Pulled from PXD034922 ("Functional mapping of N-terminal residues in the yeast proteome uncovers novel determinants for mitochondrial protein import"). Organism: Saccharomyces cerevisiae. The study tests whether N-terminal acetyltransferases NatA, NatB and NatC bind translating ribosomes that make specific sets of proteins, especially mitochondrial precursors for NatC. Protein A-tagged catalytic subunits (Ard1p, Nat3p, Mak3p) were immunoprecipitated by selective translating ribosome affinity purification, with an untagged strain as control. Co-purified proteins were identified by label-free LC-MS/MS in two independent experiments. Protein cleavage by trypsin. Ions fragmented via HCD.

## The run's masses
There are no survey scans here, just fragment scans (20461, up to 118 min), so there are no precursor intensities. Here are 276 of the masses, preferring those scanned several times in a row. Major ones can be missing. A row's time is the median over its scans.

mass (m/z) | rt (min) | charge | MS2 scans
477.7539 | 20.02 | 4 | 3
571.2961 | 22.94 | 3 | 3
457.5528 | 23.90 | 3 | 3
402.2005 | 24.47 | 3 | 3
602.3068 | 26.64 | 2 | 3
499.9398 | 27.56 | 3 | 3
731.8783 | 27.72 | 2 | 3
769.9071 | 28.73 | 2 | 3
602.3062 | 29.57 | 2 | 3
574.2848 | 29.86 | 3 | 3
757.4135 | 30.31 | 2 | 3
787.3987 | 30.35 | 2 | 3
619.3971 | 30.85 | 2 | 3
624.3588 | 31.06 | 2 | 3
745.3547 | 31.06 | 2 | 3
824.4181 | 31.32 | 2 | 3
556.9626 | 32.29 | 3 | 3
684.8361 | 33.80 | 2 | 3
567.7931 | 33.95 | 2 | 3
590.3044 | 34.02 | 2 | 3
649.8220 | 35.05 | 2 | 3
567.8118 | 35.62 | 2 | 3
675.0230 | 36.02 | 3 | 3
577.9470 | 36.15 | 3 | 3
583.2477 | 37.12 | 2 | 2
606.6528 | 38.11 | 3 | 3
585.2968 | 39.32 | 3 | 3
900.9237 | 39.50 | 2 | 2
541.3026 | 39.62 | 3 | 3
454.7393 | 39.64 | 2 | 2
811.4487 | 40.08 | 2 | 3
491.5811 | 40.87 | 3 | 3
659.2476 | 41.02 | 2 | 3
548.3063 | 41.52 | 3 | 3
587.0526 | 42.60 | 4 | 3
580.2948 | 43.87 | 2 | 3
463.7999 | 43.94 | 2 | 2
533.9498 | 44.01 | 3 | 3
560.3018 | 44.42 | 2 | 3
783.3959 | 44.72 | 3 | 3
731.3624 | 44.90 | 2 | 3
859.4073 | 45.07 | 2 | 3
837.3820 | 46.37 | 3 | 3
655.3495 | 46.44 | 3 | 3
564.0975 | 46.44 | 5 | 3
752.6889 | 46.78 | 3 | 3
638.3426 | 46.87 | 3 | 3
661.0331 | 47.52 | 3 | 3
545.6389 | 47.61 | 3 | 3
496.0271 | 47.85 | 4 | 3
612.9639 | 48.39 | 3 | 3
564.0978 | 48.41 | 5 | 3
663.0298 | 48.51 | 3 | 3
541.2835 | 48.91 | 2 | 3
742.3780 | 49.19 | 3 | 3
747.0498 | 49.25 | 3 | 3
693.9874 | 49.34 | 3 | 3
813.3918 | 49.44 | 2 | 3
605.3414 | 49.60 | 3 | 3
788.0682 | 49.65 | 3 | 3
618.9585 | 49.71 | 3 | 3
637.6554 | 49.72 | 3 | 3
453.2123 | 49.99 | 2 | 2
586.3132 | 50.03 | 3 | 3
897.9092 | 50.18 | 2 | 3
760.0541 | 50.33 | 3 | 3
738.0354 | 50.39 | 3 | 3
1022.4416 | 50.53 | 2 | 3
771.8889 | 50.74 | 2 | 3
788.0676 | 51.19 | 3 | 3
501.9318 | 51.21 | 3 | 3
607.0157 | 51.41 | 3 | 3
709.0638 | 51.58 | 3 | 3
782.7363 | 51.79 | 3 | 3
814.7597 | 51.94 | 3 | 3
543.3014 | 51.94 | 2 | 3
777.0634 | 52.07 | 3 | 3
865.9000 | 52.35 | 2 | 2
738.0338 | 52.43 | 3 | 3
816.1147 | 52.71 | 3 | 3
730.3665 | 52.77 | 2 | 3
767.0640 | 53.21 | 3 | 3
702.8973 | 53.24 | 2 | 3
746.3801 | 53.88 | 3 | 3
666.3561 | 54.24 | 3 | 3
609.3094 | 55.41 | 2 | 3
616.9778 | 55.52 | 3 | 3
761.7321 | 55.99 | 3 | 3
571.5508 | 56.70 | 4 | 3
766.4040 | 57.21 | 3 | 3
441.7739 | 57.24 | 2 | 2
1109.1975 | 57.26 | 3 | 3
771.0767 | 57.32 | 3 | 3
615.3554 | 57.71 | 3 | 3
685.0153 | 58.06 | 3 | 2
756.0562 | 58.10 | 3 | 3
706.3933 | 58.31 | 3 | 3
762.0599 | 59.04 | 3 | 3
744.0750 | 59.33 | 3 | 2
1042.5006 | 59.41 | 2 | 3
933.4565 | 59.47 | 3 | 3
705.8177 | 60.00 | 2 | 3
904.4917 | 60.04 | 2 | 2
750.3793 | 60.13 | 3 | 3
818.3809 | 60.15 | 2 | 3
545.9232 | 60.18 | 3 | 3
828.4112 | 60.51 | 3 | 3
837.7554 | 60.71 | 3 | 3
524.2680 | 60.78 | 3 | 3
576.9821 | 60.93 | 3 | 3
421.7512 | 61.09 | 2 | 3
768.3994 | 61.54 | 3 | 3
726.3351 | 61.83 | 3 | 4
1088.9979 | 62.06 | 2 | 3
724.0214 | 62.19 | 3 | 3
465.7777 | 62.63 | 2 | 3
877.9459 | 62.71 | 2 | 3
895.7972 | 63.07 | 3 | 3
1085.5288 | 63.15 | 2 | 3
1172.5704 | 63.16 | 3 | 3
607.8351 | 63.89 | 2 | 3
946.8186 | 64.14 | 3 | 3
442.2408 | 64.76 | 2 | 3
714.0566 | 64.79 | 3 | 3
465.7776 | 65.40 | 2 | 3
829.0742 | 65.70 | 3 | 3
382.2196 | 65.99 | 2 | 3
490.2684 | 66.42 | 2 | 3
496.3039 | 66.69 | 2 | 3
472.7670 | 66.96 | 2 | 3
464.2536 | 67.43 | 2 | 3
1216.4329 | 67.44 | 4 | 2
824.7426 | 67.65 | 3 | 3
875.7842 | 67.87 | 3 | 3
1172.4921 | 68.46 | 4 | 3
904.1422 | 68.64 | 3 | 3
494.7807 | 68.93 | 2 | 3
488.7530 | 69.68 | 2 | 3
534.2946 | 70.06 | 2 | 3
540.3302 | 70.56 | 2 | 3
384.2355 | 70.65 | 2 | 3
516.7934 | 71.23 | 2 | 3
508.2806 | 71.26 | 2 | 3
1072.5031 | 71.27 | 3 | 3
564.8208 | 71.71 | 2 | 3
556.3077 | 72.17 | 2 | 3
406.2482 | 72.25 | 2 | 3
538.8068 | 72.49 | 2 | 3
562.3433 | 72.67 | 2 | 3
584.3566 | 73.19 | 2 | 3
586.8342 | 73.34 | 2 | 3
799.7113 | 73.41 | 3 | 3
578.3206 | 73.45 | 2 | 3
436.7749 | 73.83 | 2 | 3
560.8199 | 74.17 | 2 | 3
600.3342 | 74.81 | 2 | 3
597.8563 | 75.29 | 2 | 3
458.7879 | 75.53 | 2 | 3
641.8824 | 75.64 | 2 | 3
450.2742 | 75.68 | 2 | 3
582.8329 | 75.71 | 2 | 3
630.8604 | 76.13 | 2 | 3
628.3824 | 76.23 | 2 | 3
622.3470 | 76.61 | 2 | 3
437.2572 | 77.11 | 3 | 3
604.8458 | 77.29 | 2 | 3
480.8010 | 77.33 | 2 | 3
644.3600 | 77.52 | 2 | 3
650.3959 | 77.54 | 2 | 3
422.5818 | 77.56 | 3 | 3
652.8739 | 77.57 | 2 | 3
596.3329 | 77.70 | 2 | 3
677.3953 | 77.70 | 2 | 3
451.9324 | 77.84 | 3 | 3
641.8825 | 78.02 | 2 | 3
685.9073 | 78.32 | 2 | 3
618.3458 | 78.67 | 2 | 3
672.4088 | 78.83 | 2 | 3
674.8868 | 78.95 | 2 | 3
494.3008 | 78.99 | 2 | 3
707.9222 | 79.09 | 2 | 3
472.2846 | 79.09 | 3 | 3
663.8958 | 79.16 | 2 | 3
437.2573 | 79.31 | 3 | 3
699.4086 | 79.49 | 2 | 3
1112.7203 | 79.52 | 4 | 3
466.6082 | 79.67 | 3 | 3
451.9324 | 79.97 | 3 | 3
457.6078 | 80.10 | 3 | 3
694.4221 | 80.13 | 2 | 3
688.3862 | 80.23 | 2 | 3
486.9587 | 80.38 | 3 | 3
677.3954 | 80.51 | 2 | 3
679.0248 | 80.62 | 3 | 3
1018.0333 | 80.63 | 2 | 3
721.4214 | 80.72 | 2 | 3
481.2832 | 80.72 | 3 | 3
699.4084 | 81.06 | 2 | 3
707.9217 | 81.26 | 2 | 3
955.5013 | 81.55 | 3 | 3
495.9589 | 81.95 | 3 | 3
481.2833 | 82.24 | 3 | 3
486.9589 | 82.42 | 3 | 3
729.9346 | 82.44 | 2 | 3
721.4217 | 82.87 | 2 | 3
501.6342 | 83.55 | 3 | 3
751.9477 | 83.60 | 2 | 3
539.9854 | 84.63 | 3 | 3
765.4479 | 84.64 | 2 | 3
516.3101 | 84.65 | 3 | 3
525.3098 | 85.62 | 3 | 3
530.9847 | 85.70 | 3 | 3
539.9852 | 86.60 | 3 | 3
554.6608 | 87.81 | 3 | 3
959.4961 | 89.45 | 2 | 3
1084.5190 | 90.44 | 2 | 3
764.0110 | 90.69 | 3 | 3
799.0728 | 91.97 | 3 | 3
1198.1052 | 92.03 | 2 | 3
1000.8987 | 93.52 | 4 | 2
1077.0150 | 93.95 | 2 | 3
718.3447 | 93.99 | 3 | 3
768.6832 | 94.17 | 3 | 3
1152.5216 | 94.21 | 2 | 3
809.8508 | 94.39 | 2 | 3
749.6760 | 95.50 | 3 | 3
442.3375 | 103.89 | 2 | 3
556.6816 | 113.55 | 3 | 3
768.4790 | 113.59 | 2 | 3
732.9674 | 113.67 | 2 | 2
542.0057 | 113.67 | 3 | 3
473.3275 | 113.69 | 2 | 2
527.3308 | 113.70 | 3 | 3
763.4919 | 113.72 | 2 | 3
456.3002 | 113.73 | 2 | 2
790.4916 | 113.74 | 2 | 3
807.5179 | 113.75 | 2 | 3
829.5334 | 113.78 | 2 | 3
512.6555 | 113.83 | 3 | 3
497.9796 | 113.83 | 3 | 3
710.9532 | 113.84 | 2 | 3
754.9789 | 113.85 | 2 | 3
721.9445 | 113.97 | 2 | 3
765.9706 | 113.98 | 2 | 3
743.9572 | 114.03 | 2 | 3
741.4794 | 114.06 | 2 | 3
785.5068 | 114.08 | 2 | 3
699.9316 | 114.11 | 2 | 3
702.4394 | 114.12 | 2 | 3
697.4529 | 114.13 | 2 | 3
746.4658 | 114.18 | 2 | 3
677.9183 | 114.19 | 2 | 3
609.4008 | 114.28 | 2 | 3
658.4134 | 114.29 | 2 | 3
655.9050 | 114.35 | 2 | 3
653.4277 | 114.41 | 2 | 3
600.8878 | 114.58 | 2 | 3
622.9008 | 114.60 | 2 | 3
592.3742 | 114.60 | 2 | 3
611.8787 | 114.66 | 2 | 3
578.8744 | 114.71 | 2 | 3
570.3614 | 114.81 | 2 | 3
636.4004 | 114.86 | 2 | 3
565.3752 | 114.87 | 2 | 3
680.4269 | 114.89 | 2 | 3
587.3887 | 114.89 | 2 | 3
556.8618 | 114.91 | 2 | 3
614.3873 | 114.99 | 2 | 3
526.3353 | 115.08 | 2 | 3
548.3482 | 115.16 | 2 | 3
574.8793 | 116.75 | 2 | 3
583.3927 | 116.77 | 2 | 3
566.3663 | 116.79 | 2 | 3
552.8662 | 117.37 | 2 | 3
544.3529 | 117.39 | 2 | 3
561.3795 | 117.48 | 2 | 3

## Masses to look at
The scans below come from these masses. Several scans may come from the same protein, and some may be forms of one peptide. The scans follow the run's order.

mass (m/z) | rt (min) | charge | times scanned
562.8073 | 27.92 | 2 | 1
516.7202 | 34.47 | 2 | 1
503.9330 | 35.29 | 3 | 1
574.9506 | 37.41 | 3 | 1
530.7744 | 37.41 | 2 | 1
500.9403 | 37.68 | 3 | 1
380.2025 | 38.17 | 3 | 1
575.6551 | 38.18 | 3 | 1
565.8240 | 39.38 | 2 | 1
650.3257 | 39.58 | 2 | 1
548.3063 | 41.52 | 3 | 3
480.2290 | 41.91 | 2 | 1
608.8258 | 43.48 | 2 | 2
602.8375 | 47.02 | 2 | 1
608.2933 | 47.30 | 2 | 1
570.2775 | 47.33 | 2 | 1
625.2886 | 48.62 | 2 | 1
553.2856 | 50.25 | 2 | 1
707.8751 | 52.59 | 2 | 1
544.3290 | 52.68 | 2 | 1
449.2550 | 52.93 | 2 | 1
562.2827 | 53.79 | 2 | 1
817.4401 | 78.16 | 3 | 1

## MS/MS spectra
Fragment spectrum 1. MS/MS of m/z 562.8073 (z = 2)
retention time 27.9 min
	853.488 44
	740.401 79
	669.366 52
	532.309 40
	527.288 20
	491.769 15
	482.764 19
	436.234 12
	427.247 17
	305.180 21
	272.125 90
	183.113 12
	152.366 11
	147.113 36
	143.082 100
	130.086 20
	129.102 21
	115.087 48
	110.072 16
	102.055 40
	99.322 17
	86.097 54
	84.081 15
Peak annotations: 147.113 (y1) | 305.180 (y3) | 532.309 (y5) | 669.366 (y6) | 740.401 (y7) | 853.488 (y8) | 427.247 (y8 2+) | 491.769 (y9 2+) | 527.288 (y10 2+) | 143.082 (b2) | 272.125 (b3) | 129.102 (y1-H2O) | 130.086 (y1-NH3) | 482.764 (y9-H2O 2+) | 115.087 (a2) | 84.081 (immonium K-NH3) | 86.097 (immonium L/I) | 102.055 (immonium E) | 110.072 (immonium H)
Candidate: AAEIAHNISAK
Match confidence: 99%
From: Large ribosomal subunit protein eL32 (RPL32, P38061)

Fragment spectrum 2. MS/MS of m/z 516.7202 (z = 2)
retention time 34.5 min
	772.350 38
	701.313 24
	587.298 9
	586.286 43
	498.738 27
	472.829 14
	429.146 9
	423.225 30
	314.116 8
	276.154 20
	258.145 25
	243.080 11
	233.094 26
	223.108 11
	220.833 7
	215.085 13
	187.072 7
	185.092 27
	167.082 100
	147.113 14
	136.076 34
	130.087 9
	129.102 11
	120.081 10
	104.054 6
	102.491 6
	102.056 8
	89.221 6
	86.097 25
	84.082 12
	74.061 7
Peak annotations: 147.113 (y1) | 276.154 (y2) | 423.225 (y3) | 586.286 (y4) | 701.313 (y5) | 772.350 (y6) | 129.102 (y1-H2O) | 130.087 (y1-NH3) | 258.145 (y2-H2O) | 243.080 (b2-H2O) | 314.116 (b3-H2O) | 429.146 (b4-H2O) | 102.056 (a1) | 233.094 (a2) | 187.072 (AD internal) | 84.082 (immonium K-NH3) | 104.054 (immonium M) | 120.081 (immonium F) | 136.076 (immonium Y)
Candidate: EMADYFEK
Match confidence: 99%
From: RNA annealing protein YRA1 (YRA1, Q12159)

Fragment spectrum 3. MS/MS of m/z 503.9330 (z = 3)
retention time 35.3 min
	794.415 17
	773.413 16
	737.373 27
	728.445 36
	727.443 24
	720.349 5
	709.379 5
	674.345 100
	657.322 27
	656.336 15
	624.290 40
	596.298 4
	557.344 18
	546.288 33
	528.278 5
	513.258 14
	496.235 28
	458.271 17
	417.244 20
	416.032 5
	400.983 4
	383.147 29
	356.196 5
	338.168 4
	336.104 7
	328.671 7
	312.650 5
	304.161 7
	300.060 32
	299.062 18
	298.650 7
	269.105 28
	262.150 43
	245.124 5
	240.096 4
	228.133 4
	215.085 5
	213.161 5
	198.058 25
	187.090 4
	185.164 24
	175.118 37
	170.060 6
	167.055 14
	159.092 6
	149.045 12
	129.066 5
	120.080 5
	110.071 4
Peak annotations: 175.118 (y1) | 304.161 (y2) | 417.244 (y3) | 546.288 (y4) | 674.345 (y5) | 773.413 (y6) | 269.105 (b2) | 383.147 (b3) | 496.235 (b4) | 624.290 (b5) | 312.650 (b5 2+) | 737.373 (b6) | 528.278 (y4-H2O) | 656.336 (y5-H2O) | 657.322 (y5-NH3) | 328.671 (y5-H2O 2+) | 720.349 (b6-NH3) | 596.298 (a5) | 709.379 (a6) | 185.164 (LV-CO internal) | 213.161 (LV internal) | 228.133 (NI internal) | 110.071 (immonium H)
Candidate: MHNIQLVQEIER
Match confidence: 99%
From: GTP cyclohydrolase 1 (FOL2, P51601)

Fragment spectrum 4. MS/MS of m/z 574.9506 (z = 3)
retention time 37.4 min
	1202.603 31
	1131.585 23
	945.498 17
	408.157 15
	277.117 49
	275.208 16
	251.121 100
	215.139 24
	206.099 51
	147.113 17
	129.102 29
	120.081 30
Peak annotations: 147.113 (y1) | 275.208 (y2) | 945.498 (y8) | 1202.603 (y11) | 408.157 (b3) | 129.102 (y1-H2O) | 251.121 (a2) | 277.117 (FE internal) | 120.081 (immonium F)
Candidate: MFEIADANEENALKK
Match confidence: 90%
From: DNA topoisomerase 2 (TOP2, P06786)

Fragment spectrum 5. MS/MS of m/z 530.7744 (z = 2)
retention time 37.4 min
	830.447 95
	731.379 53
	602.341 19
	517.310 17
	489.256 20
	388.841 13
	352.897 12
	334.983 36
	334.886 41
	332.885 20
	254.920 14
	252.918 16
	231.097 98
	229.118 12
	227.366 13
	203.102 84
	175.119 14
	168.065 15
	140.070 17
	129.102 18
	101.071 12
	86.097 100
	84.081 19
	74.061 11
Peak annotations: 175.119 (y1) | 489.256 (y3) | 602.341 (y4) | 731.379 (y5) | 830.447 (y6) | 231.097 (b2) | 74.061 (a1) | 203.102 (a2) | 229.118 (EV internal) | 86.097 (immonium L/I) | 101.071 (immonium Q)
Candidate: TEVEIQWR
Match confidence: 99%
From: Transcriptional regulatory protein DOT6 (DOT6, P40059)

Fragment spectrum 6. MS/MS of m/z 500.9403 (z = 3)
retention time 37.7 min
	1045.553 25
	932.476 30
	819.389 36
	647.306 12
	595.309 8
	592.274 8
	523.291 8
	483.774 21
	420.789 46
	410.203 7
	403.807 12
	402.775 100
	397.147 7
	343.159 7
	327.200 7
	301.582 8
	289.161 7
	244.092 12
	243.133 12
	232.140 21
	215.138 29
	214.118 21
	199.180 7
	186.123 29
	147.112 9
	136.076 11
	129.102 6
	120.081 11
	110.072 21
Peak annotations: 147.112 (y1) | 595.309 (y5) | 819.389 (y7) | 410.203 (y7 2+) | 932.476 (y8) | 1045.553 (y9) | 523.291 (y9 2+) | 243.133 (b2) | 129.102 (y1-H2O) | 215.138 (a2) | 327.200 (NVL internal) | 343.159 (ENV internal) | 397.147 (SHDG internal) | 110.072 (immonium H) | 136.076 (immonium Y)
Candidate: IENVLISHDGLYK
Match confidence: 99%
From: Actin-regulating kinase PRK1 (PRK1, P40494)

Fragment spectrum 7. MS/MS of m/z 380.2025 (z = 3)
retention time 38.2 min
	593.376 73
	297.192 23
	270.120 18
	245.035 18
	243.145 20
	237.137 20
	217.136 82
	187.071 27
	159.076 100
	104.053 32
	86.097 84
Peak annotations: 593.376 (y5) | 297.192 (y5 2+) | 187.071 (b2) | 159.076 (a2) | 237.137 (HV internal) | 86.097 (immonium L/I) | 104.053 (immonium M)
Candidate: DAMIDPLHVK
Match confidence: 60%
From: Vacuolar membrane-associated protein IML1 (IML1, P47170), if the peptide is right

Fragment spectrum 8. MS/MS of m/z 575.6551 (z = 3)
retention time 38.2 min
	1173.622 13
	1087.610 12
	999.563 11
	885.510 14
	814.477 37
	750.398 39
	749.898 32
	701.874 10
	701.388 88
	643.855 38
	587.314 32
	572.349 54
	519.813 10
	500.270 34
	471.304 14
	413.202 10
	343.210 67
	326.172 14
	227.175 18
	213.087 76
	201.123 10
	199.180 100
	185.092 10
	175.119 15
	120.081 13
Peak annotations: 175.119 (y1) | 343.210 (y3) | 471.304 (y4) | 572.349 (y5) | 701.388 (y6) | 814.477 (y7) | 885.510 (y8) | 999.563 (y9) | 1173.622 (y11) | 587.314 (y11 2+) | 643.855 (y12 2+) | 749.898 (y14 2+) | 227.175 (b2) | 199.180 (a2) | 185.092 (PD-CO internal) | 201.123 (LS internal) | 213.087 (PD internal) | 326.172 (LPD internal) | 413.202 (PDLS internal) | 750.398 (y14 2+ isotope)
Candidate: ILPDLSSNALETKPAR
Match confidence: 99%
From: Nuclear segregation protein BFR1 (BFR1, P38934)

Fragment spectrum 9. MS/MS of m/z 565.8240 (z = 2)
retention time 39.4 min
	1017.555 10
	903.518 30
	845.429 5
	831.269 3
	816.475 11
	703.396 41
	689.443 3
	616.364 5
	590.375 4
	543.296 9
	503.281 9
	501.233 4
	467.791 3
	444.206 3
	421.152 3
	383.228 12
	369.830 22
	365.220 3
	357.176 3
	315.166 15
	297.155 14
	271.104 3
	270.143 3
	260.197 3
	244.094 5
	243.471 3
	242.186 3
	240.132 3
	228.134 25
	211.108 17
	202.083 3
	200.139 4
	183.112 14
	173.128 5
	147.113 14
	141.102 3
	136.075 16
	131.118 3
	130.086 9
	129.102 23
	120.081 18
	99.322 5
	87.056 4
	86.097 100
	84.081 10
Peak annotations: 147.113 (y1) | 260.197 (y2) | 503.281 (y4) | 616.364 (y5) | 703.396 (y6) | 816.475 (y7) | 903.518 (y8) | 1017.555 (y9) | 228.134 (b2) | 315.166 (b3) | 129.102 (y1-H2O) | 130.086 (y1-NH3) | 242.186 (y2-H2O) | 211.108 (b2-NH3) | 297.155 (b3-H2O) | 200.139 (a2) | 202.083 (NS internal) | 244.094 (NE internal) | 357.176 (LNE internal) | 444.206 (SLNE internal) | 84.081 (immonium K-NH3) | 86.097 (immonium L/I) | 87.056 (immonium N)
Candidate: INSISLNELK
Match confidence: 99%
From: ATP-dependent RNA helicase DBP9 (DBP9, Q06218)

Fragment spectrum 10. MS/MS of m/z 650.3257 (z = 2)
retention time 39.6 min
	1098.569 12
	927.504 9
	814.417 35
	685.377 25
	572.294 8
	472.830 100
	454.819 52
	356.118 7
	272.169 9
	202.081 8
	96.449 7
Peak annotations: 272.169 (y2) | 572.294 (y4) | 685.377 (y5) | 814.417 (y6) | 927.504 (y7) | 1098.569 (y9) | 202.081 (b2) | 356.118 (b4-NH3)
Candidate: SNGNIEIWNPR
Match confidence: 99%
From: U3 small nucleolar RNA-associated protein 4 (UTP4, Q06679)

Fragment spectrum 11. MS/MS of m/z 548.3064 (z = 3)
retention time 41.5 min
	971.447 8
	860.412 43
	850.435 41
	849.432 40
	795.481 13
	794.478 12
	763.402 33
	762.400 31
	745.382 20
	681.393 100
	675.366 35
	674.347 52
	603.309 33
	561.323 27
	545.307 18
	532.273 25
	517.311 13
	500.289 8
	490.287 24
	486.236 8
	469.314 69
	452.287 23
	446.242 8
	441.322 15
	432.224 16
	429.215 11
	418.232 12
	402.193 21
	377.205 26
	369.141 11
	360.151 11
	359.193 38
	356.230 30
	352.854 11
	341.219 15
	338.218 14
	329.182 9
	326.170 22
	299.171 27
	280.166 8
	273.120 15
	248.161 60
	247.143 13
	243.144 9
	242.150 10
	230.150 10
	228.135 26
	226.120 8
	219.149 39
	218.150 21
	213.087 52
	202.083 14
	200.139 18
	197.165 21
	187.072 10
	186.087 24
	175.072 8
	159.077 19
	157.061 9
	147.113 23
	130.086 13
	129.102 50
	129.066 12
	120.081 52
Peak annotations: 147.113 (y1) | 248.161 (y2) | 377.205 (y3) | 490.287 (y4) | 561.323 (y5) | 675.366 (y6) | 762.400 (y7) | 849.432 (y8) | 243.144 (b2) | 356.230 (b3) | 469.314 (b4) | 681.393 (b6) | 794.478 (b7) | 129.102 (y1-H2O) | 130.086 (y1-NH3) | 230.150 (y2-H2O) | 359.193 (y3-H2O) | 329.182 (y6-H2O 2+) | 226.120 (b2-NH3) | 338.218 (b3-H2O) | 452.287 (b4-NH3) | 441.322 (a4) | 157.061 (SS-H2O internal) | 175.072 (SS internal) | 186.087 (NA internal) | 200.139 (NI-CO internal) | 202.083 (SN internal) | 213.087 (PD internal) | 228.135 (NI internal) | 273.120 (SNA internal) | 299.171 (NAL internal) | 326.170 (LPD internal) | 341.219 (NIL internal) | 360.151 (SSNA internal) | 850.435 (y8 isotope)
Candidate: KNILPDLSSNALETK
Match confidence: 99%
From: Nuclear segregation protein BFR1 (BFR1, P38934)

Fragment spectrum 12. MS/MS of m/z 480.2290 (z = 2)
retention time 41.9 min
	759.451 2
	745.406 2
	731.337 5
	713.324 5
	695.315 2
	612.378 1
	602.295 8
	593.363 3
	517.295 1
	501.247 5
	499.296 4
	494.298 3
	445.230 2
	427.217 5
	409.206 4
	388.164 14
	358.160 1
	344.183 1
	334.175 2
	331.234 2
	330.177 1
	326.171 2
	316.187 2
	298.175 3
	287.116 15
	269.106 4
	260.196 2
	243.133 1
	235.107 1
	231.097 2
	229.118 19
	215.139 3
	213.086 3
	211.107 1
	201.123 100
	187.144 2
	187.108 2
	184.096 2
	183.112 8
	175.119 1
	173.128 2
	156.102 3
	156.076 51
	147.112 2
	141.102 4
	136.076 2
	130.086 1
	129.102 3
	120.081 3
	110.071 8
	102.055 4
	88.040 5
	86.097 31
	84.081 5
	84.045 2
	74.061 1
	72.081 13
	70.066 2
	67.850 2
Peak annotations: 156.076 (y1) | 287.116 (y2) | 388.164 (y3) | 501.247 (y4) | 602.295 (y5) | 731.337 (y6) | 229.118 (b2) | 358.160 (b3) | 269.106 (y2-H2O) | 713.324 (y6-H2O) | 211.107 (b2-H2O) | 88.040 (a1) | 201.123 (a2) | 187.144 (TL-CO internal) | 213.086 (ET-H2O internal) | 215.139 (TL internal) | 231.097 (ET internal) | 243.133 (LE internal) | 298.175 (TLT-H2O internal) | 316.187 (TLT internal) | 326.171 (LET-H2O internal) | 344.183 (LET internal) | 445.230 (ETLT internal) | 74.061 (immonium T) | 84.045 (immonium E-H2O) | 86.097 (immonium L/I) | 102.055 (immonium E) | 110.071 (immonium H)
Candidate: DLETLTMH
Match confidence: 99%
From: Large ribosomal subunit protein eL32 (RPL32, P38061)

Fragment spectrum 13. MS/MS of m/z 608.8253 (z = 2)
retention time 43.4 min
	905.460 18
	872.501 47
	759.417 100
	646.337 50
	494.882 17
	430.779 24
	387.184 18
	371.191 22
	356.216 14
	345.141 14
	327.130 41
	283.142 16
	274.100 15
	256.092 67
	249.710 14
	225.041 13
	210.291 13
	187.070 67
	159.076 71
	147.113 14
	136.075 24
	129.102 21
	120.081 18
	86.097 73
Peak annotations: 147.113 (y1) | 646.337 (y5) | 759.417 (y6) | 872.501 (y7) | 187.070 (b2) | 274.100 (b3) | 345.141 (b4) | 129.102 (y1-H2O) | 387.184 (y3-NH3) | 256.092 (b3-H2O) | 327.130 (b4-H2O) | 159.076 (a2) | 356.216 (LIE internal) | 371.191 (EIQ internal) | 86.097 (immonium L/I)
Candidate: DASALIEIQEK
Match confidence: 99%
From: Protein SST2 (SST2, P11972)

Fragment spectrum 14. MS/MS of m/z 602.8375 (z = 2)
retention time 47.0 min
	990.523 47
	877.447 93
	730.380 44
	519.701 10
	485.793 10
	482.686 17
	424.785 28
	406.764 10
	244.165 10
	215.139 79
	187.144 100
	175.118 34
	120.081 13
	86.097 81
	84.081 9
Peak annotations: 175.118 (y1) | 730.380 (y6) | 877.447 (y7) | 990.523 (y8) | 215.139 (b2) | 187.144 (a2) | 86.097 (immonium L/I) | 120.081 (immonium F)
Candidate: TLIFVNNIDR
Match confidence: 90%
From: ATP-dependent RNA helicase DBP9 (DBP9, Q06218)

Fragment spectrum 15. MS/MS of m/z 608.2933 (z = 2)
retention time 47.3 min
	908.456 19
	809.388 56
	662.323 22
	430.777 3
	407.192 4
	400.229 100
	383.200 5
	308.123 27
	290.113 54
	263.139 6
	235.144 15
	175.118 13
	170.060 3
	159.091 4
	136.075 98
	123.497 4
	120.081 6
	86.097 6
Peak annotations: 175.118 (y1) | 400.229 (y3) | 662.323 (y5) | 809.388 (y6) | 908.456 (y7) | 308.123 (b3) | 407.192 (b4) | 383.200 (y3-NH3) | 290.113 (b3-H2O) | 235.144 (YV-CO internal) | 263.139 (YV internal) | 120.081 (immonium F) | 136.075 (immonium Y)
Candidate: GSYVFFDPQR
Match confidence: 99%
From: General negative regulator of transcription subunit 2 (CDC36, P06100)

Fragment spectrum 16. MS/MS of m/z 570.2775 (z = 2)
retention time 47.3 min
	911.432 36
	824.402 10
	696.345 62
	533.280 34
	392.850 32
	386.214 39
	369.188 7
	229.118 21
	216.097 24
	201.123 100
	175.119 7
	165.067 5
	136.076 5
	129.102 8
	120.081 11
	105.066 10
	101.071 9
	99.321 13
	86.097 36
Peak annotations: 175.119 (y1) | 386.214 (y3) | 533.280 (y4) | 696.345 (y5) | 824.402 (y6) | 911.432 (y7) | 229.118 (b2) | 369.188 (y3-NH3) | 201.123 (a2) | 216.097 (SQ internal) | 86.097 (immonium L/I) | 101.071 (immonium Q) | 120.081 (immonium F) | 136.076 (immonium Y)
Candidate: DISQYFPNR
Match confidence: 99%
From: Transcriptional regulatory protein DOT6 (DOT6, P40059)

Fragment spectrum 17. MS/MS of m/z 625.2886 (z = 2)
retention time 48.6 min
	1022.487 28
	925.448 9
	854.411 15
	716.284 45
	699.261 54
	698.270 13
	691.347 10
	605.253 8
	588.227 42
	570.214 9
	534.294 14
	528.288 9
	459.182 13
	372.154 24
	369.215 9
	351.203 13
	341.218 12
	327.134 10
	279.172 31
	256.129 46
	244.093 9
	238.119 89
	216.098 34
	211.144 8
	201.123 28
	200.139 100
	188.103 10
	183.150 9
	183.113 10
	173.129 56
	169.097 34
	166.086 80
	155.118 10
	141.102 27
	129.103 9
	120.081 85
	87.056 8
Peak annotations: 166.086 (y1) | 279.172 (y2) | 534.294 (y5) | 216.098 (b2) | 459.182 (b4) | 588.227 (b5) | 716.284 (b6) | 327.134 (b3-H2O) | 570.214 (b5-H2O) | 698.270 (b6-H2O) | 699.261 (b6-NH3) | 87.056 (a1) | 188.103 (a2) | 141.102 (PA-CO internal) | 169.097 (PA internal) | 173.129 (SI-CO internal) | 183.113 (SI-H2O internal) | 201.123 (SI internal) | 238.119 (PAS-H2O internal) | 244.093 (EN internal) | 256.129 (PAS internal) | 369.215 (PASI internal) | 372.154 (NEQ internal) | 120.081 (immonium F)
Candidate: NTENEQPASIF
Match confidence: 99%
From: Nuclear segregation protein BFR1 (BFR1, P38934)

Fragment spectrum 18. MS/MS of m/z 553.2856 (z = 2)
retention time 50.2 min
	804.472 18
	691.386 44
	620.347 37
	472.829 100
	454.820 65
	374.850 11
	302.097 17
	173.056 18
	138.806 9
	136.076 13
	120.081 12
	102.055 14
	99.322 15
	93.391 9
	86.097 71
Peak annotations: 620.347 (y5) | 691.386 (y6) | 804.472 (y7) | 173.056 (b2) | 302.097 (b3) | 86.097 (immonium L/I) | 102.055 (immonium E) | 120.081 (immonium F)
Candidate: DGELAANFLR
Match confidence: 90%
From: RING finger protein ETP1 (ETP1, P38748)

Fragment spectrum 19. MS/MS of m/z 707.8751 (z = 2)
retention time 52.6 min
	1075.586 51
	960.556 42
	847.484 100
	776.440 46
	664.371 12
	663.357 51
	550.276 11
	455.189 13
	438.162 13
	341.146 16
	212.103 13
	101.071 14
Peak annotations: 550.276 (y4) | 663.357 (y5) | 776.440 (y6) | 847.484 (y7) | 960.556 (y8) | 1075.586 (y9) | 212.103 (b2) | 455.189 (b4) | 438.162 (b4-NH3) | 341.146 (PQD internal) | 101.071 (immonium Q)
Candidate: NPQDIALLNNFR
Match confidence: 99%
From: Transcriptional regulatory protein DOT6 (DOT6, P40059)

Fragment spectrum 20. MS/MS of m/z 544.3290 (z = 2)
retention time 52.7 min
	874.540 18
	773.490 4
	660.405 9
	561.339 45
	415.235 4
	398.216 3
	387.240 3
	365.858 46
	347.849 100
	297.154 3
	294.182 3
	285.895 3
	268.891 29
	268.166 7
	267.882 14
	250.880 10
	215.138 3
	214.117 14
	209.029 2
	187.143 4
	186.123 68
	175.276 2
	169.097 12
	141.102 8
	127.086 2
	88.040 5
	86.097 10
Peak annotations: 294.182 (y2) | 561.339 (y5) | 660.405 (y6) | 773.490 (y7) | 874.540 (y8) | 214.117 (b2) | 297.154 (b3-H2O) | 186.123 (a2) | 187.143 (TI-CO internal) | 215.138 (TI internal) | 268.166 (PGL internal) | 415.235 (PGLF internal) | 86.097 (immonium L/I)
Candidate: NVTIVPGLFK
Match confidence: 99%
From: DNA topoisomerase 2 (TOP2, P06786)

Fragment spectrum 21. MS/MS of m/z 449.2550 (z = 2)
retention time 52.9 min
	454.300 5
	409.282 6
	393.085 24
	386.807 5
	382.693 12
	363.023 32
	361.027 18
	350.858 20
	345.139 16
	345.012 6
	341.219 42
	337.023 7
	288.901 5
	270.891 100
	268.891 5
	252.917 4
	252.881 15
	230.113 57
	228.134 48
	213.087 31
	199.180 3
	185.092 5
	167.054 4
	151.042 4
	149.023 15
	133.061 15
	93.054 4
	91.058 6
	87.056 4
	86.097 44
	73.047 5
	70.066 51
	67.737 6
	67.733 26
Peak annotations: 133.061 (y1) | 230.113 (y2) | 345.139 (y3) | 228.134 (b2) | 341.219 (b3) | 454.300 (b4) | 213.087 (y2-NH3) | 70.066 (immonium P) | 86.097 (immonium L/I) | 87.056 (immonium N)
Candidate: LNLIVDPN
Match confidence: 99%
From: RNA annealing protein YRA1 (YRA1, Q12159)

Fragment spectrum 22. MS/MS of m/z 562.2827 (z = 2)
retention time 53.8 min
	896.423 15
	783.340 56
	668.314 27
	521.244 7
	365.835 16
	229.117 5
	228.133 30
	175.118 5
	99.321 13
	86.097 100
Peak annotations: 175.118 (y1) | 521.244 (y4) | 668.314 (y5) | 783.340 (y6) | 896.423 (y7) | 228.133 (b3) | 229.117 (ID internal) | 86.097 (immonium L/I)
Candidate: GGLIDFMNTR
Match confidence: 99%
From: Actin-regulating kinase PRK1 (PRK1, P40494) (or a close relative)

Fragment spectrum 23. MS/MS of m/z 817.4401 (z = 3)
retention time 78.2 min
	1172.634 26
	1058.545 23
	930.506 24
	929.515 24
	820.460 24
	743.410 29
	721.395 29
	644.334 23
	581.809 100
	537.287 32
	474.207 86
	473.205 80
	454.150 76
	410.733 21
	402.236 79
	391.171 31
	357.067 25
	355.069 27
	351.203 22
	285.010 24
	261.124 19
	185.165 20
Peak annotations: no assignments
Candidate: none found

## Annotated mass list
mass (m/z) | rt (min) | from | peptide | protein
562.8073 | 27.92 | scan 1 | AAEIAHNISAK | RPL32
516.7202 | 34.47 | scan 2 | EMADYFEK | YRA1
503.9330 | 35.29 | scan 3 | MHNIQLVQEIER | FOL2
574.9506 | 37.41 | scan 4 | MFEIADANEENALKK | TOP2
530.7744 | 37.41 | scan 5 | TEVEIQWR | DOT6
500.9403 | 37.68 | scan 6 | IENVLISHDGLYK | PRK1
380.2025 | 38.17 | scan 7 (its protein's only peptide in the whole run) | DAMIDPLHVK (uncertain) | IML1, if the peptide is right (rests on one peptide)
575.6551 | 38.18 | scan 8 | ILPDLSSNALETKPAR | BFR1
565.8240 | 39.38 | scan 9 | INSISLNELK | DBP9
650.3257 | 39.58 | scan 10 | SNGNIEIWNPR | UTP4
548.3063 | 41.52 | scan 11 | KNILPDLSSNALETK | BFR1
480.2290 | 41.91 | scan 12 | DLETLTMH | RPL32
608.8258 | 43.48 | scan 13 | DASALIEIQEK | SST2
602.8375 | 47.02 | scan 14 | TLIFVNNIDR | DBP9
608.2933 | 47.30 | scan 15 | GSYVFFDPQR | CDC36
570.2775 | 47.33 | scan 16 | DISQYFPNR | DOT6
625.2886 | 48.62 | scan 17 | NTENEQPASIF | BFR1
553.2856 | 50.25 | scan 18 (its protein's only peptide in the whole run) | DGELAANFLR | ETP1 (rests on one peptide)
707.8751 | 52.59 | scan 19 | NPQDIALLNNFR | DOT6
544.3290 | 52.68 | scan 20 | NVTIVPGLFK | TOP2
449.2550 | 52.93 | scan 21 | LNLIVDPN | YRA1
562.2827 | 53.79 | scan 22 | GGLIDFMNTR | PRK1 (or a close relative)
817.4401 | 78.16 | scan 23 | unknown | -

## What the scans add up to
- Scans 1 and 12: 2 peptides of Large ribosomal subunit protein eL32 (RPL32, P38061). These scans cover residues 81-88 and 93-103 of its 130 residues.
- Scans 2 and 21: 2 peptides of RNA annealing protein YRA1 (YRA1, Q12159). These scans cover residues 153-160 and 218-225 of its 226 residues.
- Scans 4 and 20: 2 peptides of DNA topoisomerase 2 (TOP2, P06786). These scans cover residues 53-62 and 400-414 of its 1428 residues.
- Scans 5, 16 and 19: 3 peptides of Transcriptional regulatory protein DOT6 (DOT6, P40059). These scans cover residues 96-104, 468-475 and 607-618 of its 670 residues.
- Scans 6 and 22: 2 peptides of Actin-regulating kinase PRK1 (PRK1, P40494). These scans cover residues 114-123 and 161-173 of its 810 residues. 1 of the peptides could also come from a close relative.
- Scans 8, 11 and 17: 3 peptides of Nuclear segregation protein BFR1 (BFR1, P38934). These scans cover residues 308-325 and 361-371 of its 470 residues.
- Scans 9 and 14: 2 peptides of ATP-dependent RNA helicase DBP9 (DBP9, Q06218). These scans cover residues 165-174 and 276-285 of its 594 residues.